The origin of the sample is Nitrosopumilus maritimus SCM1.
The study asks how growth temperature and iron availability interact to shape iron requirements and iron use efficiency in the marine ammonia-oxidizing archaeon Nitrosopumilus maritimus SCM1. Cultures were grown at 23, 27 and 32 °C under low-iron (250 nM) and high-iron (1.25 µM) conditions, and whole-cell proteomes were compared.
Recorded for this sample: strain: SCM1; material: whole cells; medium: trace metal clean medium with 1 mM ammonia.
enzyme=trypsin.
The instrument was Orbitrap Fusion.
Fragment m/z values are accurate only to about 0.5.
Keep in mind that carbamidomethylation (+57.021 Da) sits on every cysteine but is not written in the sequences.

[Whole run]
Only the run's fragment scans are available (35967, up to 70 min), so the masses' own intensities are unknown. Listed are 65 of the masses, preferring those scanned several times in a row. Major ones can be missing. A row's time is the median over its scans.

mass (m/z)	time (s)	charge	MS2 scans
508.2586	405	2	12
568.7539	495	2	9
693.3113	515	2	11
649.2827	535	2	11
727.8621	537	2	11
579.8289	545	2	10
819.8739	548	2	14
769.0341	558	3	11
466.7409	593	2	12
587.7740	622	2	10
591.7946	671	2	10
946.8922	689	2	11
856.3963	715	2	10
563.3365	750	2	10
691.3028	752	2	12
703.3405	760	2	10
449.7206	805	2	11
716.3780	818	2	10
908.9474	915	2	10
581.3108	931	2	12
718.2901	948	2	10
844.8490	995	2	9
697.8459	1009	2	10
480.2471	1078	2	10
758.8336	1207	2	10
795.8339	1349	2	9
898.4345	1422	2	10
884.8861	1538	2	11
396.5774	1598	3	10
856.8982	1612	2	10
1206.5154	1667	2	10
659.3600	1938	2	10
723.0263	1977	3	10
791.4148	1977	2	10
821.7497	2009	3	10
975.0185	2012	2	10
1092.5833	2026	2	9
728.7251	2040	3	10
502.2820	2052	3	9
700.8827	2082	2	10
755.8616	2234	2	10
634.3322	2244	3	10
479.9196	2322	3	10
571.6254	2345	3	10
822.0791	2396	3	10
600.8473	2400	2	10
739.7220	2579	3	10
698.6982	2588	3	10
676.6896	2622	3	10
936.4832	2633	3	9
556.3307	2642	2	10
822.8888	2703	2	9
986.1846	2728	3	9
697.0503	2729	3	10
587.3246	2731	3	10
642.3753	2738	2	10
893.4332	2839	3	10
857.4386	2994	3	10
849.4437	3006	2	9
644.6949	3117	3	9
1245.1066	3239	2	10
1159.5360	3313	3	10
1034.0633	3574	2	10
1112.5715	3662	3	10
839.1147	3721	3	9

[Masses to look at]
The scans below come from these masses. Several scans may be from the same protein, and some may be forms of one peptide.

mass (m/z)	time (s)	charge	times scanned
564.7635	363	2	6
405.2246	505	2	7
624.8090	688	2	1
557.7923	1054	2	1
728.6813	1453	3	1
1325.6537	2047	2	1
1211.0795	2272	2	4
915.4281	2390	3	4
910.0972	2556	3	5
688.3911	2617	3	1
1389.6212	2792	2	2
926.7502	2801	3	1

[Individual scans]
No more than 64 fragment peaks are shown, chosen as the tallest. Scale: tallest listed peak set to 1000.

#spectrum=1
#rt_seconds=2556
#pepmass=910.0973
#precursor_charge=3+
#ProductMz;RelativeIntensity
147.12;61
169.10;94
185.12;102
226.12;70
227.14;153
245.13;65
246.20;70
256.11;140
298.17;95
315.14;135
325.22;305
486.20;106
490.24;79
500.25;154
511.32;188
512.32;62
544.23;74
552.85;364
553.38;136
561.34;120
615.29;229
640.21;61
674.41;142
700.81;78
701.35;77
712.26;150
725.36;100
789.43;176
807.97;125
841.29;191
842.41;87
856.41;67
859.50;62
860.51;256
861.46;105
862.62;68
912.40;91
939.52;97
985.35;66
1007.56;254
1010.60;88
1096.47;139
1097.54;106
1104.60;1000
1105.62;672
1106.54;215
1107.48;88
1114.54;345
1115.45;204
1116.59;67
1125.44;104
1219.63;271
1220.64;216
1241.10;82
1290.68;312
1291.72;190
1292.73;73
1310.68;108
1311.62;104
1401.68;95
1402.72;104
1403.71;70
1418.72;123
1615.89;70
Interpreted peaks: y1 +K = 147.12, y4 +DEV = 490.24, y5 +A = 561.34, y6 +L = 674.41, y7 +D = 789.43, y8 +A = 860.51, y9 +F = 1007.56, y10 +P = 1104.60, y10++ = 552.85, y11 +D = 1219.63, y12 +A = 1290.68, y13 +Q = 1418.72, y15++ +PV = 807.97, b5 = 500.25, b7 +PQ = 725.36, b8 +M = 856.41, b9 +E = 985.35, b10 +E = 1114.54, b12 +PV = 1310.68, y5-NH3 = 544.23, y13-NH3 = 1401.68, y13-H2O++ = 700.81, b2-H2O = 185.12, b3-H2O = 256.11, b10-H2O = 1096.47, b10-H2O M+1 = 1097.54, y10 M+1 = 1105.62, b10 M+1 = 1115.45, y11 M+1 = 1220.64, b12 M+1 = 1311.62, y13-NH3 M+1 = 1402.72
Match: TTAPEPQMEEPVQADPFADLADEVK 0.99
From: Blue (Type 1) copper domain protein (Nmar_1102, A9A4M0)

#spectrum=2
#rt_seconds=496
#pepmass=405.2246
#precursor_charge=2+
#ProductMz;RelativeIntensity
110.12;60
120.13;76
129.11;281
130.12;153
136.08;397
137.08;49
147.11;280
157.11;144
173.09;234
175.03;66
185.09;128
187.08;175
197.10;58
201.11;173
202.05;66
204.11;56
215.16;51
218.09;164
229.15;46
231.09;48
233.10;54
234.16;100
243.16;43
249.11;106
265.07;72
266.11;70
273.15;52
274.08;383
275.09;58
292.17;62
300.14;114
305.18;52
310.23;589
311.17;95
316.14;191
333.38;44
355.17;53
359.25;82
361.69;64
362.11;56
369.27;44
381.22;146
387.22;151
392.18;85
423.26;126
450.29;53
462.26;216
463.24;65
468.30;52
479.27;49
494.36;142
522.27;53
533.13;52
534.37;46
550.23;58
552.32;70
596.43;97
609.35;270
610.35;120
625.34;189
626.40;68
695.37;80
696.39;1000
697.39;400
Interpreted peaks: y1 +K = 147.11, y2 +Y = 310.23, y3 +I = 423.26, y4 +E = 552.32, y5 +G = 609.35, y5++ = 305.18, y6 +S = 696.39, b2 +IS = 201.11, b4 +GE = 387.22, y1-H2O = 129.11, y2-H2O = 292.17, b4-H2O = 369.27, a2 = 173.09, a4 = 359.25, imm. Y = 136.08, y5 M+1 = 610.35, y6 M+1 = 697.39
Match: ISGEIYK 0.55 or ISDIYAK 0.40
The evidence is split between these peptides.
From: Pyruvoyl-dependent arginine decarboxylase (pdaD, A9A5S1), if the peptide is right

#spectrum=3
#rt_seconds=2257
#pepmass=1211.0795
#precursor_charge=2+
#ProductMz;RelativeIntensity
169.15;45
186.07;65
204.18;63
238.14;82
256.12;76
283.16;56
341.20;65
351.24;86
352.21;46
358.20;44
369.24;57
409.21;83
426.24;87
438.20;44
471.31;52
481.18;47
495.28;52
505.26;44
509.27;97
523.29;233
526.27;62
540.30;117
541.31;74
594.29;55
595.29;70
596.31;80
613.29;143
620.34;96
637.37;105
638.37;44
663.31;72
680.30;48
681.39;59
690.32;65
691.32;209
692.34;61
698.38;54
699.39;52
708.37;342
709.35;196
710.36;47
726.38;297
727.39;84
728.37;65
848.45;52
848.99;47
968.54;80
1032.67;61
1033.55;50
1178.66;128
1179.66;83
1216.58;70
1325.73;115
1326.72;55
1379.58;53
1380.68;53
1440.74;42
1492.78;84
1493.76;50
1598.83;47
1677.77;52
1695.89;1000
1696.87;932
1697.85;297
Interpreted peaks: y2 +GK = 204.18, y8 = 968.54, y10 +PI = 1178.66, y11 +F = 1325.73, y11++ = 663.31, y12 +D = 1440.74, y14 +GT = 1598.83, y15 +P = 1695.89, y15++ = 848.45, y19++ = 1032.67, b4 = 358.20, b6 +PA = 526.27, b7 +S = 613.29, b8 +I = 726.38, y15-H2O = 1677.77, b4-NH3 = 341.20, b5-NH3 = 438.20, b6-NH3 = 509.27, b7-H2O = 595.29, b7-NH3 = 596.31, b8-H2O = 708.37, a8 = 698.38, b8 M+1 = 727.39, y10 M+1 = 1179.66, y11 M+1 = 1326.72, y15 M+1 = 1696.87
Match: GDANPASIPGTDFPITEEEYIGK 0.90
From: Peptidase S26B, signal peptidase (Nmar_0208, A9A2X6)

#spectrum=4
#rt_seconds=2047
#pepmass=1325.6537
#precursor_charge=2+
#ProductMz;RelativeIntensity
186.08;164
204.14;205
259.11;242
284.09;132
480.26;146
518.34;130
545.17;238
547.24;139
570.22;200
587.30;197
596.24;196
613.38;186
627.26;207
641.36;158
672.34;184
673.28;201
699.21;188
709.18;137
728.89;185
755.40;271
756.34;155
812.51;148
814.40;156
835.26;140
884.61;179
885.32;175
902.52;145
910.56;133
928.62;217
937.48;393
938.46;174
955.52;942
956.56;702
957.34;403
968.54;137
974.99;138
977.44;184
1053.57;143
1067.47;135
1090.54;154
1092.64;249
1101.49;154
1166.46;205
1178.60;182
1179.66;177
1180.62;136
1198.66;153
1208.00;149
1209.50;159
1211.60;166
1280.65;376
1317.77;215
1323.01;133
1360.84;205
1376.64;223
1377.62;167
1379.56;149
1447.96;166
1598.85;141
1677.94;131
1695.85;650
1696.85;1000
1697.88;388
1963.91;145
Relative to scan 3, the neutral mass is about 229.15 Da heavier. Recurring here: that scan's y2, y8, y10, y14 and y15. Moved by the same mass: scan 3's b4 to 587.30 (b6 here), b6 to 755.40 (b8 here), b8 to 955.52 (b10 here).
Interpreted peaks: y2 +GK = 204.14, y4 +YI = 480.26, y8 = 968.54, y10 +PI = 1178.60, y14 = 1598.85, y15 +P = 1695.85, b6 = 587.30, b8 +PA = 755.40, b10 +SI = 955.52, y2-H2O = 186.08, y18-H2O++ = 974.99, b6-NH3 = 570.22, b10-H2O = 937.48, b12-NH3 = 1092.64, a3 = 259.11, a9 = 814.40, b8 M+1 = 756.34, b10 M+1 = 956.56
Match: TKGDANPASIPGTDFPITEEEYIGK 0.90
From: Peptidase S26B, signal peptidase (Nmar_0208, A9A2X6)

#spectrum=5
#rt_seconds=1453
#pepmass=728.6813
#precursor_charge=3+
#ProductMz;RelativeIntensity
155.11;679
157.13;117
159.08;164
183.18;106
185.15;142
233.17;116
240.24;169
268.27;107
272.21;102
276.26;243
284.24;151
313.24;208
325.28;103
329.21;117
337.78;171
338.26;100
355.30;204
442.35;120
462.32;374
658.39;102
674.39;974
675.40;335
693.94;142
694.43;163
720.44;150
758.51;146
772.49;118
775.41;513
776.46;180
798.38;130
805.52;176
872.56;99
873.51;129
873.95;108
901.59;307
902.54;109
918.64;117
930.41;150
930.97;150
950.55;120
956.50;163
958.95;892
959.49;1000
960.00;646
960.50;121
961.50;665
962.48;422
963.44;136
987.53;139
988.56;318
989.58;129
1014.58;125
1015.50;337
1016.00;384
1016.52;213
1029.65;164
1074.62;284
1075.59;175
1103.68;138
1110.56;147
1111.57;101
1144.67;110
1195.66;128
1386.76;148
Interpreted peaks: y2 +TR = 276.26, y4 +GE = 462.32, y6 +PD = 674.39, y6++ = 337.78, y7 +T = 775.41, y8 +W = 961.50, y9 +I = 1074.62, y12 +PSK = 1386.76, y12++ = 693.94, y16++ = 930.41, y17++ +G = 958.95, y18++ +I = 1015.50, b2 +GP = 155.11, b3 +I = 268.27, b4 +G = 325.28, b8 = 798.38, b11 +PSK = 1110.56, y1-H2O = 157.13, a3 = 240.24, imm. W = 159.08, y6 M+1 = 675.40, y7 M+1 = 776.46, y8 M+1 = 962.48, y9 M+1 = 1075.59, b11 M+1 = 1111.57
Match: GPIGDDENPSKIWTPDGETR 0.99
From: Blue (Type 1) copper domain protein (Nmar_1102, A9A4M0)

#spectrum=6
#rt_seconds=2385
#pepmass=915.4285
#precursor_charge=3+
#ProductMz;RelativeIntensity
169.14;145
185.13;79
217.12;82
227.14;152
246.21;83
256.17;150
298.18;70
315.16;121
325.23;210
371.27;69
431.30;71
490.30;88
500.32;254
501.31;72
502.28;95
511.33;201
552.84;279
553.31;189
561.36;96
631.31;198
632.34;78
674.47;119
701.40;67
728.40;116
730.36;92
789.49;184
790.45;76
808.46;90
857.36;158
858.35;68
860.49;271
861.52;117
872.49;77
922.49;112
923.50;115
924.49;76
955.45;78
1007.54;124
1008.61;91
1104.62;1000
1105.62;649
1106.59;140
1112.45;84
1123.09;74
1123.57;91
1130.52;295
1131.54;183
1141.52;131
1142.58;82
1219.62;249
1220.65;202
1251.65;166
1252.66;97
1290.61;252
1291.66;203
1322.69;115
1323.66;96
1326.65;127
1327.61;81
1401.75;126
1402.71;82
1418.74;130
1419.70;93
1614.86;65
Compared with scan 1, this peptide measures about 15.99 Da heavier. Recurring here: that scan's y6, y7, y8, y9, y10, y10++, y11 and y13. Moved by the same mass: scan 1's b10 to 1130.52, b12 to 1326.65.
Interpreted peaks: y4 = 490.30, y5 +A = 561.36, y6 +L = 674.47, y7 +D = 789.49, y8 +A = 860.49, y9 +F = 1007.54, y10 +P = 1104.62, y10++ = 552.84, y11 +D = 1219.62, y13 +QA = 1418.74, y15 +PV = 1614.86, y20++ = 1123.09, b4 = 371.27, b5 +E = 500.32, b10 = 1130.52, b12 +PV = 1326.65, y13-NH3 = 1401.75, b2-H2O = 185.13, b3-H2O = 256.17, b10-H2O = 1112.45, y2 or a3 = 246.21, y12 or b24-H2O++ = 1290.61, b5 M+1 = 501.31, y7 M+1 = 790.45, y8 M+1 = 861.52, y9 M+1 = 1008.61, y10 M+1 = 1105.62, b10 M+1 = 1131.54, y11 M+1 = 1220.65, b12 M+1 = 1327.61, y13-NH3 M+1 = 1402.71, y13 M+1 = 1419.70
Match: TTAPEPQM(ox)EEPVQADPFADLADEVK 0.99
From: Blue (Type 1) copper domain protein (Nmar_1102, A9A4M0)

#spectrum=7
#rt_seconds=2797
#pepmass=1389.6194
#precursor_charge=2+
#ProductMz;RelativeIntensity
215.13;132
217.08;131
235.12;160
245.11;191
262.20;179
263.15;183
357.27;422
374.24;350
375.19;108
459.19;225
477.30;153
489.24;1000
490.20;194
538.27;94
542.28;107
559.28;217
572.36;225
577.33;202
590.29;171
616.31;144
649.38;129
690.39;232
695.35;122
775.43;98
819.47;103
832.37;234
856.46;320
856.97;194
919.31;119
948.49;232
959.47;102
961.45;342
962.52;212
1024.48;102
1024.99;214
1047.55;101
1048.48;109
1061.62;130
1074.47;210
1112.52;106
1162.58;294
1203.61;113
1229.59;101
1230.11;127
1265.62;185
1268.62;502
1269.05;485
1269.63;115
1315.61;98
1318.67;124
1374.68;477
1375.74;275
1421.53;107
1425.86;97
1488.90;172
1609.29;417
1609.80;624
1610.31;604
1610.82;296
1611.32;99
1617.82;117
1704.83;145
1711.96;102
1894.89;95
Interpreted peaks: y2 +DK = 262.20, y5 +SDI = 577.33, y6 +L = 690.39, y7 +E = 819.47, y8 +E = 948.49, y9 +I = 1061.62, y10 +T = 1162.58, y12 +PD = 1374.68, y14 +EN = 1617.82, y15 +S = 1704.83, y18++ +PMD = 1024.48, y22++ = 1268.62, b5 = 616.31, b8 +DPM = 959.47, b9 +D = 1074.47, y2-NH3 = 245.11, y3-H2O = 357.27, y5-H2O = 559.28, a2 = 215.13, a4 = 459.19, y12 M+1 = 1375.74
Match: ELPFEDPMDSENPDTIEELSDIDK 0.99
From: Peptidase S26B, signal peptidase (Nmar_0208, A9A2X6)

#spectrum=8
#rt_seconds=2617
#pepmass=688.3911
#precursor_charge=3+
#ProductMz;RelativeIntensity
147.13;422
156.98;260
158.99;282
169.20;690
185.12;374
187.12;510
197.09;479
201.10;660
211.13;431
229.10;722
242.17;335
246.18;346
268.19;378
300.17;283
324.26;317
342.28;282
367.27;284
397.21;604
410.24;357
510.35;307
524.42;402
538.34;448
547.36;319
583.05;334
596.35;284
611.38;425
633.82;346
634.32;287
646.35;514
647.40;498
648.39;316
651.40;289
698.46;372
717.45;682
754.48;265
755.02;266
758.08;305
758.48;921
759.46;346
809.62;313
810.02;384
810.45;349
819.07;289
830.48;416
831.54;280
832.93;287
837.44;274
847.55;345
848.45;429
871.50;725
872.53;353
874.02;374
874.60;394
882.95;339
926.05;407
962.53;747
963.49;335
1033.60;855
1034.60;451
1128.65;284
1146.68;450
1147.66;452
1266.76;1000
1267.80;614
Interpreted peaks: y1 +K = 147.13, y3 +YS = 397.21, y4 +I = 510.35, y5 +T = 611.38, y6 +F = 758.48, y7 +L = 871.50, y11 = 1266.76, y11++ = 633.82, y13++ +IK = 754.48, y15++ +QQ = 882.95, b2 +EG = 187.12, b3 +L = 300.17, b4-H2O = 410.24, b5-H2O = 538.34, b6-H2O = 651.40, a2 = 158.99, y6 M+1 = 759.46, y7 M+1 = 872.53, y11 M+1 = 1267.80
Match: EGLQQIKPGQILFTIYSK 0.99
From: Pyruvoyl-dependent arginine decarboxylase (pdaD, A9A5S1)

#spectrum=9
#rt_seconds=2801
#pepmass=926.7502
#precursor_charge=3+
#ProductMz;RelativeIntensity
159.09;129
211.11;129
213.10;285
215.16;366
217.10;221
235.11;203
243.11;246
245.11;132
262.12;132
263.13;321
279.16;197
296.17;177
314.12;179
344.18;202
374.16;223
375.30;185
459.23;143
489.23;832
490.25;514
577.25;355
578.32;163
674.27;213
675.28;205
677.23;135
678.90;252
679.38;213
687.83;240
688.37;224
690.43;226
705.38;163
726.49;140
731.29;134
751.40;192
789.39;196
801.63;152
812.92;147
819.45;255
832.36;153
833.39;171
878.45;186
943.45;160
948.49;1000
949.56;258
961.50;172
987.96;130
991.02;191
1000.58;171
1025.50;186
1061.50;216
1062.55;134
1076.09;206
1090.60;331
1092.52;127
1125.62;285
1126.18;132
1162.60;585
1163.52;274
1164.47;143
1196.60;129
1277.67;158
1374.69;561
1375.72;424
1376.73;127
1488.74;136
The same neutral mass as scan 7, in a different charge state and at about the same time. The peaks in common include scan 7's y2, y5, y6, y7, y8, y9, y10 and y12.
Interpreted peaks: y2 +DK = 262.12, y4 +DI = 490.25, y5 +S = 577.25, y6 +L = 690.43, y7 +E = 819.45, y8 +E = 948.49, y9 +I = 1061.50, y10 +T = 1162.60, y11 +D = 1277.67, y12 +P = 1374.69, y12++ = 687.83, y13 +N = 1488.74, b2 +EL = 243.11, b6 = 731.29, b13++ = 751.40, y2-NH3 = 245.11, y12-H2O++ = 678.90, b19-H2O++ = 1092.52, a2 = 215.16, a4 = 459.23, y5 M+1 = 578.32, y8 M+1 = 949.56, y9 M+1 = 1062.55, y10 M+1 = 1163.52, y12 M+1 = 1375.72
Match: ELPFEDPMDSENPDTIEELSDIDK 0.99
From: Peptidase S26B, signal peptidase (Nmar_0208, A9A2X6)

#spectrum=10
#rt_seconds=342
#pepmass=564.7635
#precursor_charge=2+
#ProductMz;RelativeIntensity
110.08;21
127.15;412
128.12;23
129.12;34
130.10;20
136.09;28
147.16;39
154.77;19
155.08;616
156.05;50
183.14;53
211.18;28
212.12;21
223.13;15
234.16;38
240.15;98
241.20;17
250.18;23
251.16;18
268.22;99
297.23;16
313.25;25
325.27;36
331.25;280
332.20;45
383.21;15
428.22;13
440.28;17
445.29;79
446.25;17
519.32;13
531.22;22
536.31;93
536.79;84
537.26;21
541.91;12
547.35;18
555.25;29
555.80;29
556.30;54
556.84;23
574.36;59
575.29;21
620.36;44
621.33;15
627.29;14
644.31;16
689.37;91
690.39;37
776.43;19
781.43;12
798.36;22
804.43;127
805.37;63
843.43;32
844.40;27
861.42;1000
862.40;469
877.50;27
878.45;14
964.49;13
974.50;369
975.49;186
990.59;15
Relative to scan 5, the neutral mass is about 1055.51 Da lighter. Shared peaks include scan 5's b2, b3, b4 and b8. Moved by the same mass: scan 5's y12 to 331.25 (y3 here).
Interpreted peaks: y1 +K = 147.16, y2 +S = 234.16, y3 +P = 331.25, y4 +N = 445.29, y5 +E = 574.36, y6 +D = 689.37, y7 +D = 804.43, y8 +G = 861.42, y9 +I = 974.50, y10++ +P = 536.31, b2 +GP = 155.08, b3 +I = 268.22, b4 +G = 325.27, b5 +D = 440.28, b6 +D = 555.25, b8 +EN = 798.36, y1-H2O = 129.12, y3-H2O = 313.25, y8-H2O = 843.43, b3-H2O = 250.18, b9-H2O = 877.50, b10-H2O = 964.49, a2 = 127.15, a3 = 240.15, parent-H2O++ = 555.80, y4 M+1 = 446.25, y5 M+1 = 575.29, y6 M+1 = 690.39, y7 M+1 = 805.37, y8 M+1 = 862.40, y9 M+1 = 975.49
Match: GPIGDDENPSK 0.99
From: Blue (Type 1) copper domain protein (Nmar_1102, A9A4M0)

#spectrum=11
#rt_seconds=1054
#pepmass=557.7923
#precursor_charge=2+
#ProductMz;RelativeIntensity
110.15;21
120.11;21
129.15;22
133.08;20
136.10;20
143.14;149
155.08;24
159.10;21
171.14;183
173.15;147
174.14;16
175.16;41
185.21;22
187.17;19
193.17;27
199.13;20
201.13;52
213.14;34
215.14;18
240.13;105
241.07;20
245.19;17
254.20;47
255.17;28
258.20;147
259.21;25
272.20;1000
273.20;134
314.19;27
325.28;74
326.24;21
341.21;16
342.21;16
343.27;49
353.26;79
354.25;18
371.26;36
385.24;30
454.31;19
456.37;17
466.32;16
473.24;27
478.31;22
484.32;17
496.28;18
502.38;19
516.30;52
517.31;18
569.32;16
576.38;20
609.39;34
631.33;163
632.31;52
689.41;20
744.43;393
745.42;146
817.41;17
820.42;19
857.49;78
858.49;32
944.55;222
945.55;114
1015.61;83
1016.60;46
Interpreted peaks: y1 +R = 175.16, y2 +P = 272.20, y4 +ED = 516.30, y5 +D = 631.33, y6 +L = 744.43, y7 +I = 857.49, y8 +S = 944.55, y9 +A = 1015.61, b2 +VA = 171.14, b3 +S = 258.20, b4 +I = 371.26, b5 +L = 484.32, y2-H2O = 254.20, b3-H2O = 240.13, b4-H2O = 353.26, b5-H2O = 466.32, a2 = 143.14, a4 = 343.27, b4-H2O M+1 = 354.25, y4 M+1 = 517.31, y5 M+1 = 632.31, y6 M+1 = 745.42, y7 M+1 = 858.49, y8 M+1 = 945.55, y9 M+1 = 1016.60
Match: VASILDEDPR 0.99
From: Peptidase S26B, signal peptidase (Nmar_0208, A9A2X6)

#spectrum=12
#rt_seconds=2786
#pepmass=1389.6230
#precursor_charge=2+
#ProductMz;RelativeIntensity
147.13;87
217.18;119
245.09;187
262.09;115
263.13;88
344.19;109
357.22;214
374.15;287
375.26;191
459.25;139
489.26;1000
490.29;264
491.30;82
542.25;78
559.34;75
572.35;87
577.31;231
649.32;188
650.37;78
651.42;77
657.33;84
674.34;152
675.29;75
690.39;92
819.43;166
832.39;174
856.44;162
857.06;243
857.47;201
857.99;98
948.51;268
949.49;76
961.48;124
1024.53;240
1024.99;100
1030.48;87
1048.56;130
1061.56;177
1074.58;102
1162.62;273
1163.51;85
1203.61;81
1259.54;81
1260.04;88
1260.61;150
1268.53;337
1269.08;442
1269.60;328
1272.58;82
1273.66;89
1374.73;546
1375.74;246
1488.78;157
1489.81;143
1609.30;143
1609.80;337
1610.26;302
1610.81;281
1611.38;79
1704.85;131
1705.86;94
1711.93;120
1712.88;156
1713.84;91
The same neutral mass as scan 9, at another charge and at about the same time. Recurring here: scan 9's y5, y6, y7, y8, y9, y10, y12 and y13.
Interpreted peaks: y1 +K = 147.13, y2 +D = 262.09, y3 +I = 375.26, y4 +D = 490.29, y5 +S = 577.31, y6 +L = 690.39, y7 +E = 819.43, y8 +E = 948.51, y9 +I = 1061.56, y10 +T = 1162.62, y12 +PD = 1374.73, y13 +N = 1488.78, y15 +SE = 1704.85, y18++ +PMD = 1024.53, y22++ = 1268.53, b9 = 1074.58, y2-NH3 = 245.09, y3-H2O = 357.22, y5-H2O = 559.34, y11-NH3 = 1260.61, b11-H2O = 1272.58, a4 = 459.25, y11-H2O or y22-H2O++ = 1259.54, y4 M+1 = 491.30, y8 M+1 = 949.49, y10 M+1 = 1163.51, y12 M+1 = 1375.74, y13 M+1 = 1489.81, y15 M+1 = 1705.86
Match: ELPFEDPMDSENPDTIEELSDIDK 0.99
From: Peptidase S26B, signal peptidase (Nmar_0208, A9A2X6)

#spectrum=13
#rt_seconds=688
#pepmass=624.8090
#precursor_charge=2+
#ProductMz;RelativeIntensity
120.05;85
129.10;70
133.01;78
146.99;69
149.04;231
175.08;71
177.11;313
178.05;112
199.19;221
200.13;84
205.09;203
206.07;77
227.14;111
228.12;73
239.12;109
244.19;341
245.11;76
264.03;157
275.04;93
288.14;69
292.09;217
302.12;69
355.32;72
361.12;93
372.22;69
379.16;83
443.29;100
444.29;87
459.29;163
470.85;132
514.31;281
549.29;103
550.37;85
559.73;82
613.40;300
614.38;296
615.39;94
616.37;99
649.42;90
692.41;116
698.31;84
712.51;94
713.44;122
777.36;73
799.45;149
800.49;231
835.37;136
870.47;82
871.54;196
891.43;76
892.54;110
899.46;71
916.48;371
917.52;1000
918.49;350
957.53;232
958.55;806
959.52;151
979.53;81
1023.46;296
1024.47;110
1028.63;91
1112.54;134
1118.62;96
Interpreted peaks: y1 +K = 146.99, y2 +P = 244.19, y3 +Q = 372.22, y4 +A = 443.29, y6 +GI = 613.40, y7 +V = 712.51, y8 +S = 799.45, y9 +A = 870.47, y10 +S = 957.53, b2 +MC = 292.09, b3 +S = 379.16, y1-H2O = 129.10, y2-NH3 = 227.14, y3-NH3 = 355.32, b3-H2O = 361.12, a2 = 264.03
Match: MCSASVGIAQPK 0.99
From: Pyruvoyl-dependent arginine decarboxylase (pdaD, A9A5S1)

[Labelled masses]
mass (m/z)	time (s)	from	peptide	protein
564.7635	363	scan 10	GPIGDDENPSK	Blue (Type 1) copper domain protein (A9A4M0)
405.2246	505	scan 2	ISGEIYK (uncertain)	pdaD, if the peptide is right
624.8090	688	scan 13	MCSASVGIAQPK	pdaD
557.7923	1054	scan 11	VASILDEDPR	Peptidase S26B, signal peptidase (A9A2X6)
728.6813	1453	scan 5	GPIGDDENPSKIWTPDGETR	Blue (Type 1) copper domain protein (A9A4M0)
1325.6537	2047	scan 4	TKGDANPASIPGTDFPITEEEYIGK	Peptidase S26B, signal peptidase (A9A2X6)
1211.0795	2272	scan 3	GDANPASIPGTDFPITEEEYIGK	Peptidase S26B, signal peptidase (A9A2X6)
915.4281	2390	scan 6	TTAPEPQM(ox)EEPVQADPFADLADEVK	Blue (Type 1) copper domain protein (A9A4M0)
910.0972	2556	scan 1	TTAPEPQMEEPVQADPFADLADEVK	Blue (Type 1) copper domain protein (A9A4M0)
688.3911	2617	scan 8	EGLQQIKPGQILFTIYSK	pdaD
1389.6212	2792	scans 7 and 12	ELPFEDPMDSENPDTIEELSDIDK	Peptidase S26B, signal peptidase (A9A2X6)
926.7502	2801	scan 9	ELPFEDPMDSENPDTIEELSDIDK	Peptidase S26B, signal peptidase (A9A2X6)

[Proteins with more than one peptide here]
- Scans 1, 5, 6 and 10: 3 peptides of Blue (Type 1) copper domain protein (Nmar_1102, A9A4M0). These scans cover residues 43-67 and 126-145 of its 318 residues.
- Scans 3, 4, 7, 9, 11 and 12: 4 peptides of Peptidase S26B, signal peptidase (Nmar_0208, A9A2X6). These scans cover residues 89-98, 102-126 and 170-193 of its 236 residues.
- Scans 8 and 13: 2 peptides of Pyruvoyl-dependent arginine decarboxylase (pdaD, A9A5S1). These scans cover residues 57-74 and 83-94 of its 183 residues. Scan 2 may belong here too.